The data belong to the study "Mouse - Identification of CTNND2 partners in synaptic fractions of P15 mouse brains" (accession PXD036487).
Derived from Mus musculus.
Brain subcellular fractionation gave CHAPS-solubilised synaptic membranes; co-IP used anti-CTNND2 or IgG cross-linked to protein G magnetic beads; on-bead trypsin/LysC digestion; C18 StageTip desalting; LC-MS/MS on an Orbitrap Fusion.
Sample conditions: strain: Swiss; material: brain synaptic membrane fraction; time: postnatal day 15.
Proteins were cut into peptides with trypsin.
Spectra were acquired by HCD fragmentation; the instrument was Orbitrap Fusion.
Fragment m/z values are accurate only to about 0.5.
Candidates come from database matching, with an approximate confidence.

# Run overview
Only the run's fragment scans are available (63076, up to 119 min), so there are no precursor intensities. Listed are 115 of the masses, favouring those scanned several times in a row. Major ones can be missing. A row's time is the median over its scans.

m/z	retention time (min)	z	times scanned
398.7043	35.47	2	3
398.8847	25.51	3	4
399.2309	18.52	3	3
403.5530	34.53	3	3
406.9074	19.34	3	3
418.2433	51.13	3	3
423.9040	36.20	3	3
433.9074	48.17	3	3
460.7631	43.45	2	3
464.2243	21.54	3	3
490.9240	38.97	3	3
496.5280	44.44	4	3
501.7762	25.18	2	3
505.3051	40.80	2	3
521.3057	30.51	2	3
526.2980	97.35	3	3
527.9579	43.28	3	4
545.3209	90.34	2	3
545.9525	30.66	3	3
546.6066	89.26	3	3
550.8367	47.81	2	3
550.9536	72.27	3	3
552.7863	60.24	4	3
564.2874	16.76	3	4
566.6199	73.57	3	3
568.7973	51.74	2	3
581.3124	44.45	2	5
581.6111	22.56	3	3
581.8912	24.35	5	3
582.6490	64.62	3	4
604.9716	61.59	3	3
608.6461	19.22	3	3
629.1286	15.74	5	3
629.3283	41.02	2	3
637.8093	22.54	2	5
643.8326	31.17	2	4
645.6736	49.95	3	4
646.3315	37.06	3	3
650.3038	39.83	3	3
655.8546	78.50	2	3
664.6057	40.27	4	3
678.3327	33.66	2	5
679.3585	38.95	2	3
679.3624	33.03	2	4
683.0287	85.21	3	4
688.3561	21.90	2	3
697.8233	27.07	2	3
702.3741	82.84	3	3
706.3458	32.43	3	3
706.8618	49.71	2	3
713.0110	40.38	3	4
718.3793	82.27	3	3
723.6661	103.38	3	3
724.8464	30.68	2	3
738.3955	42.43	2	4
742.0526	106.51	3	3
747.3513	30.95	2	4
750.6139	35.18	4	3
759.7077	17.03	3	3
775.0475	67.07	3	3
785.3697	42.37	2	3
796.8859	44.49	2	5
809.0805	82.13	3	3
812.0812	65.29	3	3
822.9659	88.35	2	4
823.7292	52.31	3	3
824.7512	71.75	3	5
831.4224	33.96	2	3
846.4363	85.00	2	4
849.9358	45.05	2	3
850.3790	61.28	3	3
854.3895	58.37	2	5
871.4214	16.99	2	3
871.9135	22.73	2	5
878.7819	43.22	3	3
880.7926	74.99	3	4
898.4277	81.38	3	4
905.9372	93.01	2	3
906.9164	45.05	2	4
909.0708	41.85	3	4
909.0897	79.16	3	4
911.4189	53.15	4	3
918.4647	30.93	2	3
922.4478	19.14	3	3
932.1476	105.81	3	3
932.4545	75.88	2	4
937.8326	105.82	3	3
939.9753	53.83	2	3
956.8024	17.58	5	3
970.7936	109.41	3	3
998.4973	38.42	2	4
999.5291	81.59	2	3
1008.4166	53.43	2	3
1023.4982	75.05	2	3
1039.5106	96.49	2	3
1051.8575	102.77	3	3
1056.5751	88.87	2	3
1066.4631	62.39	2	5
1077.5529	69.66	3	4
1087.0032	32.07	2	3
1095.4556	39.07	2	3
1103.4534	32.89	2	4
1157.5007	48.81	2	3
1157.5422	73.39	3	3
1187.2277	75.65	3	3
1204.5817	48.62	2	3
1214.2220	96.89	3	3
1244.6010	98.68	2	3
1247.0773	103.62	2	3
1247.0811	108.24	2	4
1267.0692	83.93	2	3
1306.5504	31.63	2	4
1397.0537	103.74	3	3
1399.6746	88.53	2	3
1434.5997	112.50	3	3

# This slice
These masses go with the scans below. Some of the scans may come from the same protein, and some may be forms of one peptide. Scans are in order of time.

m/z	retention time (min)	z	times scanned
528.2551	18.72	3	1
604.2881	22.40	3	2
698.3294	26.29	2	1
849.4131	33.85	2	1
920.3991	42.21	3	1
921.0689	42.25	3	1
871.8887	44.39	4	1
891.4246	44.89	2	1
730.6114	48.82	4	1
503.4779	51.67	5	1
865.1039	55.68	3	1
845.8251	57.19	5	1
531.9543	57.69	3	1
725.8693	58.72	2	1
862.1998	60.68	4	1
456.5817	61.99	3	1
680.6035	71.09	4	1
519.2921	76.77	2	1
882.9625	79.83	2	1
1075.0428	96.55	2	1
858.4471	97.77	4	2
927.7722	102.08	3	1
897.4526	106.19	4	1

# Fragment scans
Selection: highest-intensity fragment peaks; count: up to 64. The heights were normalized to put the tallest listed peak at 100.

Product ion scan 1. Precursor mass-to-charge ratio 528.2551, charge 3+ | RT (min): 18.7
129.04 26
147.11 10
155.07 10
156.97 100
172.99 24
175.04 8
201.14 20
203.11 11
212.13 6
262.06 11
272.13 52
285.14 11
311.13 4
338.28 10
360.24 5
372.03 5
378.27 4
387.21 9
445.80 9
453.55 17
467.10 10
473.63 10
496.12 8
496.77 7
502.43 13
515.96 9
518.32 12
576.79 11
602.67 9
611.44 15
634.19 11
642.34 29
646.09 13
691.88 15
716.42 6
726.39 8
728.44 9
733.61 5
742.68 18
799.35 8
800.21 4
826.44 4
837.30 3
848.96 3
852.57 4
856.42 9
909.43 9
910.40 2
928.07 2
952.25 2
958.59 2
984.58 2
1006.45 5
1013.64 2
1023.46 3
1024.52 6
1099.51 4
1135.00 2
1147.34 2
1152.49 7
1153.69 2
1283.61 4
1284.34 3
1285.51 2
First choice: VTVMENGEKQEYR (99%)
Fragment matches:
156.97: y1-H2O
172.99: a2
175.04: y1
201.14: b2
272.13: a3
285.14: y6(3+)
338.28: y2
467.10: y3
576.79: y9(2+)
642.34: y10(2+)
691.88: y11(2+)
742.68: y12(2+)
852.57: y6
909.43: y7
910.40: y7 13C
1006.45: y8-NH3
1023.46: y8
1099.51: b10-NH3
1152.49: y9
1153.69: y9 13C
1283.61: y10

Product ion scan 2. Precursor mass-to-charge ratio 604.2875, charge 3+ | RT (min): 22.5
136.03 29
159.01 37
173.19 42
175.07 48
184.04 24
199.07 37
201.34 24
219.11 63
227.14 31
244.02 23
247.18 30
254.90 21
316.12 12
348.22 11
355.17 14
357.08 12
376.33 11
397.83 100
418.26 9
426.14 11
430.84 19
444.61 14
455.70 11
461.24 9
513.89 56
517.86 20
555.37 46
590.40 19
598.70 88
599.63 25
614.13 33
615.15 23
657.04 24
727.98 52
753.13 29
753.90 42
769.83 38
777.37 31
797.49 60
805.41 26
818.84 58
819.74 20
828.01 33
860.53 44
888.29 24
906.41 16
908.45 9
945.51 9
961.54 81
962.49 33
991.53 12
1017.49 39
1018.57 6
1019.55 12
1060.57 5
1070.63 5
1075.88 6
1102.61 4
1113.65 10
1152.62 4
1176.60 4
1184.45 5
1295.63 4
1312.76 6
First choice: SLREESWEYGRNER (99%)
Fragment matches:
136.03: immonium Y
159.01: immonium W
173.19: a2
175.07: y1
244.02: b4(2+)
316.12: y5(2+)
357.08: b3
397.83: y6(2+)
418.26: y3
444.61: b7(2+)
555.37: y8(2+)
727.98: y11(2+)
818.84: b13(2+)
888.29: b7
906.41: y7-NH3
1017.49: b8
1018.57: b8 13C
1152.62: a9

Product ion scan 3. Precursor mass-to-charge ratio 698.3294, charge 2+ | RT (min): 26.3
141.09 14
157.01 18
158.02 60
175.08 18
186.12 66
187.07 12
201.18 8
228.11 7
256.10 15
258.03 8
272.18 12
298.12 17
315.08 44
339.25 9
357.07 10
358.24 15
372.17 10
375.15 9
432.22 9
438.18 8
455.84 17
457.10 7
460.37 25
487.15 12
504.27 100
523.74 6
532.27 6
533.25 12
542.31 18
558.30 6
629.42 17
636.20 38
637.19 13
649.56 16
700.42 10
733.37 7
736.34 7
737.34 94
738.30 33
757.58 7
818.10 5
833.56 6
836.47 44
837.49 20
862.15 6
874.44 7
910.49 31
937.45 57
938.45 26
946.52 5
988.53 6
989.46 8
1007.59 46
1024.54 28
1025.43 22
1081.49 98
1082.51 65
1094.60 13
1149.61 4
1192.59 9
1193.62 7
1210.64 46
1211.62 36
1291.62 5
First choice: NAEGSTVTCTGSIR (99%)
Fragment matches:
157.01: y1-H2O
158.02: a2
175.08: y1
186.12: b2
298.12: b3-NH3
315.08: b3
358.24: y3-NH3
372.17: b4
375.15: y3
432.22: y4
460.37: y9-H2O(2+)
533.25: y5
542.31: b6-H2O
636.20: y6
637.19: y6 13C
737.34: y7
738.30: y7 13C
836.47: y8
837.49: y8 13C
937.45: y9
938.45: y9 13C
946.52: b10-H2O
1024.54: y10
1025.43: y10 13C
1081.49: y11
1082.51: y11 13C
1192.59: y12-H2O
1210.64: y12
1211.62: y12 13C

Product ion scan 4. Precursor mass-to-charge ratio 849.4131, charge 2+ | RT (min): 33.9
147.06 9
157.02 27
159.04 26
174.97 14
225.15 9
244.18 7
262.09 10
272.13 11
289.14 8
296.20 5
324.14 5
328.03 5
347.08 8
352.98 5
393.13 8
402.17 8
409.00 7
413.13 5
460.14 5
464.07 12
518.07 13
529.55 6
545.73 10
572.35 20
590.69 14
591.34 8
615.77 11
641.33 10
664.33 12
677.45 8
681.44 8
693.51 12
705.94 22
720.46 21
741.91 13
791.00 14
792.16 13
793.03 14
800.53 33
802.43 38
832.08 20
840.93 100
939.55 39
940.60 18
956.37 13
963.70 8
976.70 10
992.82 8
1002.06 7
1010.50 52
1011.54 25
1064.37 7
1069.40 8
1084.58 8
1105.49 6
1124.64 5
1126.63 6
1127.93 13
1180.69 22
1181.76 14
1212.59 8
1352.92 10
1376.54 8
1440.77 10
First choice: NGSSGDGIAHTEGILNR (99%)
Fragment matches:
157.02: y1-H2O
174.97: y1
272.13: y2-NH3
289.14: y2
328.03: b4-H2O
402.17: y3
518.07: b6
572.35: y5
720.46: y14(2+)
802.43: y7
939.55: y8
940.60: y8 13C
1010.50: y9
1011.54: y9 13C
1105.49: y10-H2O
1126.63: b12
1180.69: y11
1181.76: y11 13C
1352.92: y13

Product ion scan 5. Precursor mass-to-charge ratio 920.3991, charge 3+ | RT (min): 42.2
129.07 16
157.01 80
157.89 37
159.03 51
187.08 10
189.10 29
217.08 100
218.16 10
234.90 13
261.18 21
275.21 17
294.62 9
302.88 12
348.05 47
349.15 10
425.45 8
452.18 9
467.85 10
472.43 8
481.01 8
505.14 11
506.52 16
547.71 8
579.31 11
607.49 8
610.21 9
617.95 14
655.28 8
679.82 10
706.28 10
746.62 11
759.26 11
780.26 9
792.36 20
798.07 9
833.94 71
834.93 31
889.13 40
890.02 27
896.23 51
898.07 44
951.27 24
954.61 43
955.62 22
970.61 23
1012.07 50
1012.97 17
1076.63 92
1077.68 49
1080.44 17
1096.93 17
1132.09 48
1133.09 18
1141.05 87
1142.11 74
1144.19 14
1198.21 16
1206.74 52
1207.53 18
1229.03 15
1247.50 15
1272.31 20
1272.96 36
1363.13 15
First choice: SEMMEEDLQGSSQVKEETDTTEQK (99%)
Fragment matches:
129.07: y1-H2O
189.10: a2
217.08: b2
275.21: y2
348.05: b3
505.14: y4
833.94: y15(2+)
898.07: y16(2+)
951.27: y8
954.61: y17(2+)
1012.07: y18(2+)
1076.63: y19(2+)
1080.44: y9
1141.05: y20(2+)
1206.74: y21(2+)
1272.31: y22(2+)

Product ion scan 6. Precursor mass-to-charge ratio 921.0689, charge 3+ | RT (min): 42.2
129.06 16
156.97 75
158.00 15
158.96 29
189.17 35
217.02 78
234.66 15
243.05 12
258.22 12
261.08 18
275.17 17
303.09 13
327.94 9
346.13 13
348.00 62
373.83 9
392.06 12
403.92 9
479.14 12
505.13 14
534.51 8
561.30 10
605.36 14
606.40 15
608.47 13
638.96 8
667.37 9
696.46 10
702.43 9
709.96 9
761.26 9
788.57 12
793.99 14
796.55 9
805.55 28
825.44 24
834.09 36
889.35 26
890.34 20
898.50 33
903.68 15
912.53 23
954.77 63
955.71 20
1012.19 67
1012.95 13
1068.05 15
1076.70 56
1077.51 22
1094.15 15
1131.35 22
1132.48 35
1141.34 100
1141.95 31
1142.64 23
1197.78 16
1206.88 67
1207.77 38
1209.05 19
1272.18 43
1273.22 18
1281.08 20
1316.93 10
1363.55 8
First choice: SEMMEEDLQGSSQVKEETDTTEQK via the M+2 peak (98%)
Fragment matches:
129.06: y1-H2O
189.17: a2
217.02: b2
258.22: y2-NH3
275.17: y2
348.00: b3
479.14: b4
505.13: y4
606.40: y5
761.26: y20(3+)
796.55: y14-H2O(2+)
805.55: y14(2+)
834.09: y15(2+)
954.77: y17(2+)
1012.19: y18(2+)
1076.70: y19(2+)
1141.34: y20(2+)
1206.88: y21(2+)
1272.18: y22(2+)

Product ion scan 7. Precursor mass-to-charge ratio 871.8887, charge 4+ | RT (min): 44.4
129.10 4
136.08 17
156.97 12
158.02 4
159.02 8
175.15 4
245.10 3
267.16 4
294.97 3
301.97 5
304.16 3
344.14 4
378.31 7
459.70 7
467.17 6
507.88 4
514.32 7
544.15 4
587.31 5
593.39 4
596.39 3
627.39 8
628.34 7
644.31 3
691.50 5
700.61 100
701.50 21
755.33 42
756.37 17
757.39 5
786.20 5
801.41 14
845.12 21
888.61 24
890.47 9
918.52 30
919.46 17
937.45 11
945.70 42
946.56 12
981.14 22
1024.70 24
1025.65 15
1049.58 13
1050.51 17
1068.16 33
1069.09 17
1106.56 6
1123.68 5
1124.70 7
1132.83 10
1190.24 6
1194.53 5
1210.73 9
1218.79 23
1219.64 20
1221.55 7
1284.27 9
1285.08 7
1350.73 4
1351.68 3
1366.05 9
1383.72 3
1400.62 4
First choice: RVEELQYMGDESSANSSSDPESNPTSPMAGRR (99%)
Fragment matches:
129.10: a1
136.08: immonium Y
175.15: y1
344.14: y6(2+)
378.31: b6(2+)
514.32: b4
627.39: b5
700.61: y13(2+)
755.33: b6
756.37: b6 13C
801.41: y15(2+)
845.12: y16(2+)
888.61: y17(2+)
918.52: b7
919.46: b7 13C
945.70: y18(2+)
981.14: y19(2+)
1024.70: y20(2+)
1049.58: b8
1068.16: y21(2+)
1106.56: b9
1123.68: y22-H2O(2+)
1132.83: y22(2+)
1190.24: y23(2+)
1218.79: y24(2+)
1221.55: b10
1284.27: y25(2+)
1350.73: b11
1351.68: b11 13C
1366.05: y26(2+)

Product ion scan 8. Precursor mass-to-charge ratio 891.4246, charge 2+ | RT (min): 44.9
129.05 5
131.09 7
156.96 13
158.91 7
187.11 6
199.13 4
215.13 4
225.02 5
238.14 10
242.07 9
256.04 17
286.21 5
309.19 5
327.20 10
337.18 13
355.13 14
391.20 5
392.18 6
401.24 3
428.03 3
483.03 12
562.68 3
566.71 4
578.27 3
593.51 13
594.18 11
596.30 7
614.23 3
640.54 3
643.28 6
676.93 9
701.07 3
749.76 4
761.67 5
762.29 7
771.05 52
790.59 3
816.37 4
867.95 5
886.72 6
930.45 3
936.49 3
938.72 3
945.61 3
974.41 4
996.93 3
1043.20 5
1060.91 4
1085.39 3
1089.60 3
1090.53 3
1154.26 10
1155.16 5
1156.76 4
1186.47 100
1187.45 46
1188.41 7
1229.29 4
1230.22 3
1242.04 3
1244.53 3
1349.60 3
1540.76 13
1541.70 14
First choice: IQPGTVPGCNNSMPGGPR (90%)
Fragment matches:
156.96: y1-H2O
225.02: b2-NH3
242.07: b2
578.27: b6-H2O
593.51: y12(2+)
614.23: y6
643.28: y13(2+)
771.05: y16(2+)
1186.47: y12
1187.45: y12 13C
1540.76: y16
1541.70: y16 13C

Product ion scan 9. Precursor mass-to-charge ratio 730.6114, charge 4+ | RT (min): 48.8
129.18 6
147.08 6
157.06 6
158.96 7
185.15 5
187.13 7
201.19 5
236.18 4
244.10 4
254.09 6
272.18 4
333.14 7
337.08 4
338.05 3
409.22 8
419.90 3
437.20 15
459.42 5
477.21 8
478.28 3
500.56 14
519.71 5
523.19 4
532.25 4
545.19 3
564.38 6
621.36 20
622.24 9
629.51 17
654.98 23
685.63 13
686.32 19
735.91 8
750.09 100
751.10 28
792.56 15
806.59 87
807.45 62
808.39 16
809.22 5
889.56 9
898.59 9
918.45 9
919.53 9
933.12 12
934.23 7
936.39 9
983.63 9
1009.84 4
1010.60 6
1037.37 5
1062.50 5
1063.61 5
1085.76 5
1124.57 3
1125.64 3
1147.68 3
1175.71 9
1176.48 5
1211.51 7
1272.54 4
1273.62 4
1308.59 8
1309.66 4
First choice: VEAHPENNRPIIQIPSSTEGEGSGSWK (99%)
Fragment matches:
129.18: y1-H2O
147.08: y1
158.96: immonium W
201.19: a2
272.18: a3
333.14: y2
409.22: a4
437.20: b4
477.21: y4
478.28: y4 13C
500.56: b13(3+)
621.36: y6
622.24: y6 13C
629.51: b11(2+)
654.98: y13(2+)
686.32: b12(2+)
750.09: b13(2+)
806.59: b14(2+)
889.56: b16-H2O(2+)
898.59: b16(2+)
918.45: y9-H2O
933.12: b17-H2O(2+)
936.39: y9
983.63: b18-H2O(2+)
1037.37: y10
1085.76: b20(2+)
1124.57: y11
1211.51: y12
1308.59: y13
1309.66: y13 13C

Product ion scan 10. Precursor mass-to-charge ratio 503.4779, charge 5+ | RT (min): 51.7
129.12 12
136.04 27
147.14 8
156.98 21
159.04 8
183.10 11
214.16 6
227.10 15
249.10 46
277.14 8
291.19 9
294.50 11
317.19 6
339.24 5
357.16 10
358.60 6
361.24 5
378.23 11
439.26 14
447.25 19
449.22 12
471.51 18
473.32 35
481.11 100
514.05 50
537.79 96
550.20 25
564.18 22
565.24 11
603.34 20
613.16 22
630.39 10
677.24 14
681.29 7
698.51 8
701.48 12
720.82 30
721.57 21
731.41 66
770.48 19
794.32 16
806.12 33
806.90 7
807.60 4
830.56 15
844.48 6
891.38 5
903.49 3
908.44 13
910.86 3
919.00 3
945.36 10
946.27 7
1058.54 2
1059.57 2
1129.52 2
First choice: VARPFRRPLFAEVAPELDASGSK (90%)
Fragment matches:
129.12: y1-H2O
147.14: y1
291.19: y3
339.24: y7(2+)
361.24: y4-NH3
378.23: y4
449.22: y5
481.11: b12(3+)
514.05: b13(3+)
564.18: y6
613.16: b16(3+)
677.24: y7
720.82: b12(2+)
770.48: b13(2+)
806.12: b14(2+) or y8
903.49: y9
919.00: b16(2+)

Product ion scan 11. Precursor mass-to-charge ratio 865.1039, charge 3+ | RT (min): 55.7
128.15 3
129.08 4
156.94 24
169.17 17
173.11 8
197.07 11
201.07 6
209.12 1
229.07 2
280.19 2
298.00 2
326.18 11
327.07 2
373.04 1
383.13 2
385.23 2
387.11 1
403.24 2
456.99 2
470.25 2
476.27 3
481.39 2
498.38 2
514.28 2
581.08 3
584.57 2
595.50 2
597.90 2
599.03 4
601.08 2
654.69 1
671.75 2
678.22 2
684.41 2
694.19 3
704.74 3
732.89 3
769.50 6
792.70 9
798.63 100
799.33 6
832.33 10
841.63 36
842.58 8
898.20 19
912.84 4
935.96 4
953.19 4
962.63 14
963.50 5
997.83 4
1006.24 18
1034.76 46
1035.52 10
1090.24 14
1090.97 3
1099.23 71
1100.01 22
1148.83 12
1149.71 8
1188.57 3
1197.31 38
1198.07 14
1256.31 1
First choice: VTPVEGSEIGSETLSVSSSRDSTLR (99%)
Fragment matches:
156.94: y1-H2O
173.11: a2
201.07: b2
280.19: b3-H2O
476.27: y4
498.38: a5
597.90: y11(2+)
704.74: y13(2+)
769.50: y14(2+)
798.63: y23(3+)
799.33: b8
832.33: y24(3+) or y16-H2O(2+)
841.63: y16(2+)
898.20: y17(2+)
962.63: y18(2+)
1006.24: y19(2+)
1034.76: y20(2+)
1090.24: y21-H2O(2+)
1099.23: y21(2+)
1148.83: y22(2+)
1197.31: y23(2+)

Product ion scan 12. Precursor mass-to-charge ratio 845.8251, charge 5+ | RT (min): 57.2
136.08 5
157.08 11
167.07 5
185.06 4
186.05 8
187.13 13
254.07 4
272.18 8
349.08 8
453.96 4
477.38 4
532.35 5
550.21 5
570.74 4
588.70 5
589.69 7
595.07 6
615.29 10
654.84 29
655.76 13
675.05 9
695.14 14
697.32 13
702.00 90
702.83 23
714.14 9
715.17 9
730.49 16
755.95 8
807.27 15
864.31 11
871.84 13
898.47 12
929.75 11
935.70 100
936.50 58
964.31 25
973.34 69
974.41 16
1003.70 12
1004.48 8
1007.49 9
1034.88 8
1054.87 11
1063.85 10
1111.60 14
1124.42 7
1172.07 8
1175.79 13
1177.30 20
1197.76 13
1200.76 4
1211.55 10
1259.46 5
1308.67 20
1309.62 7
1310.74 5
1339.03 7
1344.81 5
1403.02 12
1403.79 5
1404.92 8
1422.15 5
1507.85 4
Compared with scan 9, the neutral mass is about 1305.67 Da heavier. Recurring here: scan 9's y4, y11, y12, y13 and y13(2+). Shifted by that mass, divided by the ion's charge: that scan's b12(2+) to 1339.03 (b24(2+) here), b13(2+) to 1403.02 (b25(2+) here), b13(3+) to 935.70 (b25(3+) here).
First choice: TLTDHEPSGIVRVEAHPENNRPIIQIPSSTEGEGSGSWK (90%)
Fragment matches:
167.07: y2(2+)
187.13: a2
477.38: y4
550.21: b5-H2O
654.84: y13(2+)
697.32: b6
807.27: y8
871.84: b16(2+)
935.70: b25(3+)
973.34: b26(3+)
1063.85: b29(3+) or y20-NH3(2+)
1124.42: y11
1177.30: b21(2+) or y33(3+)
1211.55: y12
1308.67: y13
1309.62: y13 13C
1339.03: b24(2+)
1403.02: b25(2+)
1507.85: b27(2+)

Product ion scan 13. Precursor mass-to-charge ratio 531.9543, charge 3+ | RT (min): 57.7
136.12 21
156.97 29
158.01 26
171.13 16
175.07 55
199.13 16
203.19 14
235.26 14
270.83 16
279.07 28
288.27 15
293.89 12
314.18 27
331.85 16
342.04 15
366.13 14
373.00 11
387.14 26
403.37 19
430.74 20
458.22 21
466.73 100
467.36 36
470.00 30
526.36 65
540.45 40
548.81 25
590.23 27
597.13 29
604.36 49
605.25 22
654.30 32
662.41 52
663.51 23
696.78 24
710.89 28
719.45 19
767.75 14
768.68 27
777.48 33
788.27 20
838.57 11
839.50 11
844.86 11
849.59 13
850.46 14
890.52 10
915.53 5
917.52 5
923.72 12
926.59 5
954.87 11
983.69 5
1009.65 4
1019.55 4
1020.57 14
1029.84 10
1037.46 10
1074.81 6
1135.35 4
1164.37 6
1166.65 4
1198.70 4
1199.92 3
First choice: REDRFLDFQVLR (99%)
Fragment matches:
175.07: y1
279.07: b4(2+)
288.27: y2
331.85: y5(2+)
387.14: y3
403.37: b9(3+)
466.73: b7(2+)
526.36: precursor-H2O(3+)
540.45: b8(2+)
604.36: b9(2+)
654.30: b10(2+)
662.41: y5
663.51: y5 13C
719.45: y11(2+)
777.48: y6
890.52: y7
915.53: b7-NH3
1019.55: y8-H2O
1020.57: y8-NH3
1037.46: y8

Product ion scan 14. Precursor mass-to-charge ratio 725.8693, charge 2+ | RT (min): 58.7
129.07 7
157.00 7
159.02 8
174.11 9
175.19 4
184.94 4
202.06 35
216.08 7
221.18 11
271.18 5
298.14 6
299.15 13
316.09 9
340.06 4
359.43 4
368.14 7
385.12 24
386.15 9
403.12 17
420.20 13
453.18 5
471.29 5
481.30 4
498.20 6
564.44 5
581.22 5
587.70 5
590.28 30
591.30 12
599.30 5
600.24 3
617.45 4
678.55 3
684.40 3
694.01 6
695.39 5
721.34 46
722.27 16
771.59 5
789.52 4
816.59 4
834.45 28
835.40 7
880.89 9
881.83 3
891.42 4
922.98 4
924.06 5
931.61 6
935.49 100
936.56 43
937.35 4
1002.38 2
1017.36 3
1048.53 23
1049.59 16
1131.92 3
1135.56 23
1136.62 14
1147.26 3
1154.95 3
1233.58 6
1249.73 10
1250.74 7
First choice: NSNSITIMGLGTSR (99%)
Fragment matches:
157.00: y1-H2O
174.11: a2
184.94: b2-NH3
202.06: b2
298.14: b3-H2O
299.15: b3-NH3
316.09: b3
385.12: b4-H2O
403.12: b4
420.20: y4
498.20: b5-H2O
590.28: y6
591.30: y6 13C
599.30: b6-H2O
721.34: y7
722.27: y7 13C
834.45: y8
835.40: y8 13C
935.49: y9
936.56: y9 13C
1048.53: y10
1049.59: y10 13C
1135.56: y11
1136.62: y11 13C
1249.73: y12
1250.74: y12 13C

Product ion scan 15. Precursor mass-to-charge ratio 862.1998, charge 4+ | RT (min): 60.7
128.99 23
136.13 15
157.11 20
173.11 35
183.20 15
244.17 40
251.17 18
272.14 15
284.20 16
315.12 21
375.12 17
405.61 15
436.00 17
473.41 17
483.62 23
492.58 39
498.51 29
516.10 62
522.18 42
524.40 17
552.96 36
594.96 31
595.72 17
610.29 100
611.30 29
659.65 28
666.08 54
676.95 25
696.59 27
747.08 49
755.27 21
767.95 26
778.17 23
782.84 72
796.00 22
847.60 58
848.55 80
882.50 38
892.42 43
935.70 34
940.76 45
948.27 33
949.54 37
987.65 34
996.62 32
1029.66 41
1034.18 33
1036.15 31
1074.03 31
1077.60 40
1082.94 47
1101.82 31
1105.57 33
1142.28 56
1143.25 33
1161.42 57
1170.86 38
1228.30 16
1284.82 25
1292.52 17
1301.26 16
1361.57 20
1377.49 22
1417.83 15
First choice: GRGASRPPAVSAGLNTAMSITASEGPNSPVPPTAPK via the M+2 peak (98%)
Fragment matches:
128.99: y1-H2O
136.13: b3(2+)
244.17: y2
315.12: y3
552.96: y11(2+)
594.96: b19(3+)
610.29: y6
611.30: y6 13C
666.08: b21(3+)
696.59: b15(2+)
747.08: b16(2+)
940.76: y19(2+)
948.27: b20(2+)
949.54: b10
1034.18: b22(2+)
1077.60: b23(2+) or y34(3+)
1142.28: b24(2+)
1161.42: y12
1170.86: b25(2+)
1377.49: y14
1417.83: b30(2+)

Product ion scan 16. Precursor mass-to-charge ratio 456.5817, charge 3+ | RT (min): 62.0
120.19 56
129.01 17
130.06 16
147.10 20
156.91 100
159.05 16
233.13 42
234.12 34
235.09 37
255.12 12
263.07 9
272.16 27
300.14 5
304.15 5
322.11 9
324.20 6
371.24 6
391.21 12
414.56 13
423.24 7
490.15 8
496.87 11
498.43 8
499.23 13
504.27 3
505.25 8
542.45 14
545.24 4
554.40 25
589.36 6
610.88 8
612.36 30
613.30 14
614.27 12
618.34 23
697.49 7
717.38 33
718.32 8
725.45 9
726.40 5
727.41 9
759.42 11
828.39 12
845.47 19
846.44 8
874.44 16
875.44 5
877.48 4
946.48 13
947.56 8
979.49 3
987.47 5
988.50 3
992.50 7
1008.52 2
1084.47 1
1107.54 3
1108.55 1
First choice: FLDFQVLRDSK (99%)
Fragment matches:
120.19: immonium F
129.01: y1-H2O
147.10: y1
233.13: a2
234.12: y2
496.87: y8(2+)
545.24: y9-H2O(2+)
554.40: y9(2+)
610.88: y10(2+)
618.34: y5
717.38: y6
718.32: y6 13C
845.47: y7
846.44: y7 13C
992.50: y8
1107.54: y9
1108.55: y9 13C

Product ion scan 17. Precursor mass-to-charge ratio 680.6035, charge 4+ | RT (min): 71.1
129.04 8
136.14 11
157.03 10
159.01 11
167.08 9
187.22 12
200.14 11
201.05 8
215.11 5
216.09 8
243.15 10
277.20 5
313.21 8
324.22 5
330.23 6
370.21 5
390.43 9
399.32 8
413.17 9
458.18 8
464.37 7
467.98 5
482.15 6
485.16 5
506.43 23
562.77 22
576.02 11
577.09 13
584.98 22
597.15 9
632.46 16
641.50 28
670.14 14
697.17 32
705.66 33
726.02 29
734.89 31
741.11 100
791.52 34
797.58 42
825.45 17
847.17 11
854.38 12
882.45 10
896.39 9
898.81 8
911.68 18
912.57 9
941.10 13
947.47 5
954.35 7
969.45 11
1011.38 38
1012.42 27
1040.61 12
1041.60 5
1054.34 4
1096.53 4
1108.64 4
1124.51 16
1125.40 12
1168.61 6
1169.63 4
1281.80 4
First choice: none found

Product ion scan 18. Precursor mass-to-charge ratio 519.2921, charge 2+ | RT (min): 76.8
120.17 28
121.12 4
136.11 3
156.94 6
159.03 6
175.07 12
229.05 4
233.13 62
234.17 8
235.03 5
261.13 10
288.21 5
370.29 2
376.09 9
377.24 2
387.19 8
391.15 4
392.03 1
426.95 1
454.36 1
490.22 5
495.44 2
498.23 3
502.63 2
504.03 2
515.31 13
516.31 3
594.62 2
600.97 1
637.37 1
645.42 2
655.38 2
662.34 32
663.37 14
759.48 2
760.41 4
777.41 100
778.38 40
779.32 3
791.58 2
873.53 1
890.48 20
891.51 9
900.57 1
Compared with scan 16, this peptide measures about 330.15 Da lighter. Moved by the same mass: scan 16's y5 to 288.21 (y2 here), y6 to 387.19 (y3 here), y7 to 515.31 (y4 here), y8 to 662.34 (y5 here), y9 to 777.41 (y6 here).
First choice: FLDFQVLR (99%)
Fragment matches:
175.07: y1
233.13: a2
261.13: b2
288.21: y2
370.29: y3-NH3
376.09: b3
377.24: b3 13C
387.19: y3
498.23: y4-NH3
515.31: y4
516.31: y4 13C
662.34: y5
663.37: y5 13C
760.41: y6-NH3
777.41: y6
778.38: y6 13C
890.48: y7
891.51: y7 13C

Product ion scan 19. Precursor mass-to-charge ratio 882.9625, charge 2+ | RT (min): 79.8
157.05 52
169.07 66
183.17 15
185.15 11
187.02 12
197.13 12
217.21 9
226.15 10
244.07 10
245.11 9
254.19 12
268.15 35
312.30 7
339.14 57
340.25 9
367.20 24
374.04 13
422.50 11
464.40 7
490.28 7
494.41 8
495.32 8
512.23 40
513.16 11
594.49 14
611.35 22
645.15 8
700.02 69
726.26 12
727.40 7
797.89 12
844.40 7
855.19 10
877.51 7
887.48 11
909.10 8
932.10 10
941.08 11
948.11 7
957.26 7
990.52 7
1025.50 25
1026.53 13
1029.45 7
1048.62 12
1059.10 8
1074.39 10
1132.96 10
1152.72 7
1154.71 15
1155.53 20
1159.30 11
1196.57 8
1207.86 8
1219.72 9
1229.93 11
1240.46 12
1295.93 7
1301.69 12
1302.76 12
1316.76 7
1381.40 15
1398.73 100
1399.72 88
First choice: LGPVPFEGLEDVPNGPK (99%)
Fragment matches:
226.15: y2-H2O
244.07: y2
268.15: b3
339.14: a4
367.20: b4
464.40: b5
494.41: y5-H2O
495.32: y5-NH3
512.23: y5
513.16: y5 13C
611.35: y6 or b6
700.02: y13(2+)
726.26: y7
727.40: y7 13C
797.89: y15(2+)
1025.50: y10
1026.53: y10 13C
1154.71: b11 or y11
1301.69: y12
1302.76: y12 13C
1398.73: y13
1399.72: y13 13C

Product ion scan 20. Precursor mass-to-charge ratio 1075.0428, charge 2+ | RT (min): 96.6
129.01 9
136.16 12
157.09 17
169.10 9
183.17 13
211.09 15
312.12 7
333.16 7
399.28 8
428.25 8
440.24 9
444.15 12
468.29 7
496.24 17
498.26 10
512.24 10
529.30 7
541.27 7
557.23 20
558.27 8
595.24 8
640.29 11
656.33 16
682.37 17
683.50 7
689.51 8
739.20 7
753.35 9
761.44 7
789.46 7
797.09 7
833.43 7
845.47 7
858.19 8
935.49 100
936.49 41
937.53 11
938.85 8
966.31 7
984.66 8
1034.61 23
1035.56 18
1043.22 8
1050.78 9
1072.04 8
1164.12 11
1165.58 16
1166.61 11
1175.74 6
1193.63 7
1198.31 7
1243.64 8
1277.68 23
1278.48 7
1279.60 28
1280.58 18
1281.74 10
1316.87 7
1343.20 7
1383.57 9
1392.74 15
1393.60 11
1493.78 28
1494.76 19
First choice: GAEDALVTLNMVPGVSVYGEK (99%)
Fragment matches:
129.01: b2
136.16: immonium Y
333.16: y3
444.15: b5
496.24: y4
529.30: a6
557.23: b6
558.27: b6 13C
595.24: y5
640.29: y12(2+)
656.33: b7
682.37: y6
683.50: y6 13C
797.09: y15(2+)
935.49: y9
936.49: y9 13C
1034.61: y10
1035.56: y10 13C
1165.58: y11
1166.61: y11 13C
1279.60: y12
1280.58: y12 13C
1392.74: y13
1393.60: y13 13C
1493.78: y14
1494.76: y14 13C

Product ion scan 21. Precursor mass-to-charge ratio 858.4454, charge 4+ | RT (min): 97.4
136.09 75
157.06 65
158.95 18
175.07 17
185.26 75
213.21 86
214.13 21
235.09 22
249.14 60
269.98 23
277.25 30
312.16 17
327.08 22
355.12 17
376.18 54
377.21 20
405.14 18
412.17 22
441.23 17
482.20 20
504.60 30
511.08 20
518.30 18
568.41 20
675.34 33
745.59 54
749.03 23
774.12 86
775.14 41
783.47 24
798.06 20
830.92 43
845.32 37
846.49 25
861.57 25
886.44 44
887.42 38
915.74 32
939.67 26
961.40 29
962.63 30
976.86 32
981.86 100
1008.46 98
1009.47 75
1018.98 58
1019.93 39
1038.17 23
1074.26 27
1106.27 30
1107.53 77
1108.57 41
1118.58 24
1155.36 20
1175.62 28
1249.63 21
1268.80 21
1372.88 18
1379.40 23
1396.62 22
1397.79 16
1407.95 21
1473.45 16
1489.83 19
First choice: VLYLGAASGTTVSHVSDIIGPDGLVYAVEFSHR (99%)
Fragment matches:
136.09: immonium Y
175.07: y1
185.26: a2
213.21: b2
312.16: y2
376.18: b3
377.21: b3 13C
675.34: y5
745.59: y13(2+)
774.12: y6 or y14(2+)
845.32: y7
846.49: y7 13C
886.44: b18(2+) or y25(3+)
962.63: b20-H2O(2+) or y28(3+)
981.86: y29(3+)
1008.46: y8
1009.47: y8 13C
1106.27: y20(2+) or b23(2+)
1107.53: y9
1108.57: y9 13C
1249.63: y23(2+)
1407.95: y27(2+)
1489.83: y13

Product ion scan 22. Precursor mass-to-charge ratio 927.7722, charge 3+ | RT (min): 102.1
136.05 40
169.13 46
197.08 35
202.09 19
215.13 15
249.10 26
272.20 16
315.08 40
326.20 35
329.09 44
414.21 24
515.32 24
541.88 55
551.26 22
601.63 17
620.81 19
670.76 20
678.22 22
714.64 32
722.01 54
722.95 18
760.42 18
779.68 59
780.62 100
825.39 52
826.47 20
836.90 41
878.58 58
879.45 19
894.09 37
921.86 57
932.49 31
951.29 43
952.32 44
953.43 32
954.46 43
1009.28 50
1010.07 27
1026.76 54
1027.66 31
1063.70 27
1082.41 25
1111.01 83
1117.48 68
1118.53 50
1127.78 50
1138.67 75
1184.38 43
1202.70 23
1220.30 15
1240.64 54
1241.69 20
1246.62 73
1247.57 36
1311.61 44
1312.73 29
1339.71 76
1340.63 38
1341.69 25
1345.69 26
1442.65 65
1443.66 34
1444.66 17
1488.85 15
First choice: YLDYRPLTDCVPVEYEFYWGPR (99%)
Fragment matches:
136.05: immonium Y
249.10: a2
272.20: y2
329.09: y3
515.32: y4
620.81: b10(2+)
670.76: b11(2+)
678.22: y5
722.01: y11(2+)
825.39: y6
826.47: y6 13C
921.86: precursor-H2O(3+)
954.46: y7
1117.48: y8
1118.53: y8 13C
1240.64: b10
1241.69: b10 13C
1246.62: y9
1247.57: y9 13C
1339.71: b11
1340.63: b11 13C
1345.69: y10
1442.65: y11
1443.66: y11 13C

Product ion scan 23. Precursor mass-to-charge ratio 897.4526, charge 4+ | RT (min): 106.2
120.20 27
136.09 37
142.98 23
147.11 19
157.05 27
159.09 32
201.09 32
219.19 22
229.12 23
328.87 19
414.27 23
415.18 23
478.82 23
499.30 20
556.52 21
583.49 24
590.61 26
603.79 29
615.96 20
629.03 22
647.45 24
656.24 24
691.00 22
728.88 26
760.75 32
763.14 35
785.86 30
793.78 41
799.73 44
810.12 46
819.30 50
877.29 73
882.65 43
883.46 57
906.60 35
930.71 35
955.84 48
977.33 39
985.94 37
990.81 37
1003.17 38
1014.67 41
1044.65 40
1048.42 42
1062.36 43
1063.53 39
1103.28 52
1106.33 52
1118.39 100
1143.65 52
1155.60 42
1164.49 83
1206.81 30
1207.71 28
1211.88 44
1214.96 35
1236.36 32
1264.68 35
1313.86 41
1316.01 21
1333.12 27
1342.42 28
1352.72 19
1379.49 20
First choice: not identified

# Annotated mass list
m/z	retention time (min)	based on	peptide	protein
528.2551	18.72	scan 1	VTVMENGEKQEYR	Fbll1
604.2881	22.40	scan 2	SLREESWEYGRNER	Luc7l
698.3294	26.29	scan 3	NAEGSTVTCTGSIR	Plppr4
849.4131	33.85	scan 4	NGSSGDGIAHTEGILNR	Plppr4
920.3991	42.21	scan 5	SEMMEEDLQGSSQVKEETDTTEQK	Crebbp
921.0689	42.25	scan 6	SEMMEEDLQGSSQVKEETDTTEQK via the M+2 peak	Crebbp
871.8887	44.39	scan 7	RVEELQYMGDESSANSSSDPESNPTSPMAGRR	Larp6
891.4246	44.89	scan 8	IQPGTVPGCNNSMPGGPR	Plppr4
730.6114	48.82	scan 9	VEAHPENNRPIIQIPSSTEGEGSGSWK	Plppr4
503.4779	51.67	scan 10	VARPFRRPLFAEVAPELDASGSK	Magee1
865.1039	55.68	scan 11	VTPVEGSEIGSETLSVSSSRDSTLR	Plppr4
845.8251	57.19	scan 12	TLTDHEPSGIVRVEAHPENNRPIIQIPSSTEGEGSGSWK	Plppr4
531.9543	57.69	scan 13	REDRFLDFQVLR	Magee1
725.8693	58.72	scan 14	NSNSITIMGLGTSR	Magee1
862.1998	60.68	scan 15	GRGASRPPAVSAGLNTAMSITASEGPNSPVPPTAPK via the M+2 peak	Magee1
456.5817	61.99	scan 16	FLDFQVLRDSK	Magee1
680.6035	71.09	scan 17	unlabelled	-
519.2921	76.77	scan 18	FLDFQVLR	Magee1
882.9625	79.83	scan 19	LGPVPFEGLEDVPNGPK	Magee1
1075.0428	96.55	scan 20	GAEDALVTLNMVPGVSVYGEK	Fbll1
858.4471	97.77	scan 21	VLYLGAASGTTVSHVSDIIGPDGLVYAVEFSHR	Fbll1
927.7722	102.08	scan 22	YLDYRPLTDCVPVEYEFYWGPR	Magee1
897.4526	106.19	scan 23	unlabelled	-

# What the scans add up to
- Scans 1, 20 and 21: 3 peptides of RNA 2'-O-methyltransferase FBLL1 (Fbll1, Q80WS3). These scans cover residues 95-115, 117-129 and 157-189 of its 314 residues.
- Scans 3, 4, 8, 9, 11 and 12: 6 peptides of Phospholipid phosphatase-related protein type 4 (Plppr4, Q7TME0). These scans cover residues 363-379, 506-523, 597-610, 613-651 and 708-732 of its 766 residues.
- Scans 10, 13, 14, 15, 16, 18, 19 and 22: 8 peptides of Melanoma-associated antigen E1 (Magee1, Q6PCZ4). These scans cover residues 101-136, 420-448, 532-548, 605-626 and 673-695 of its 918 residues.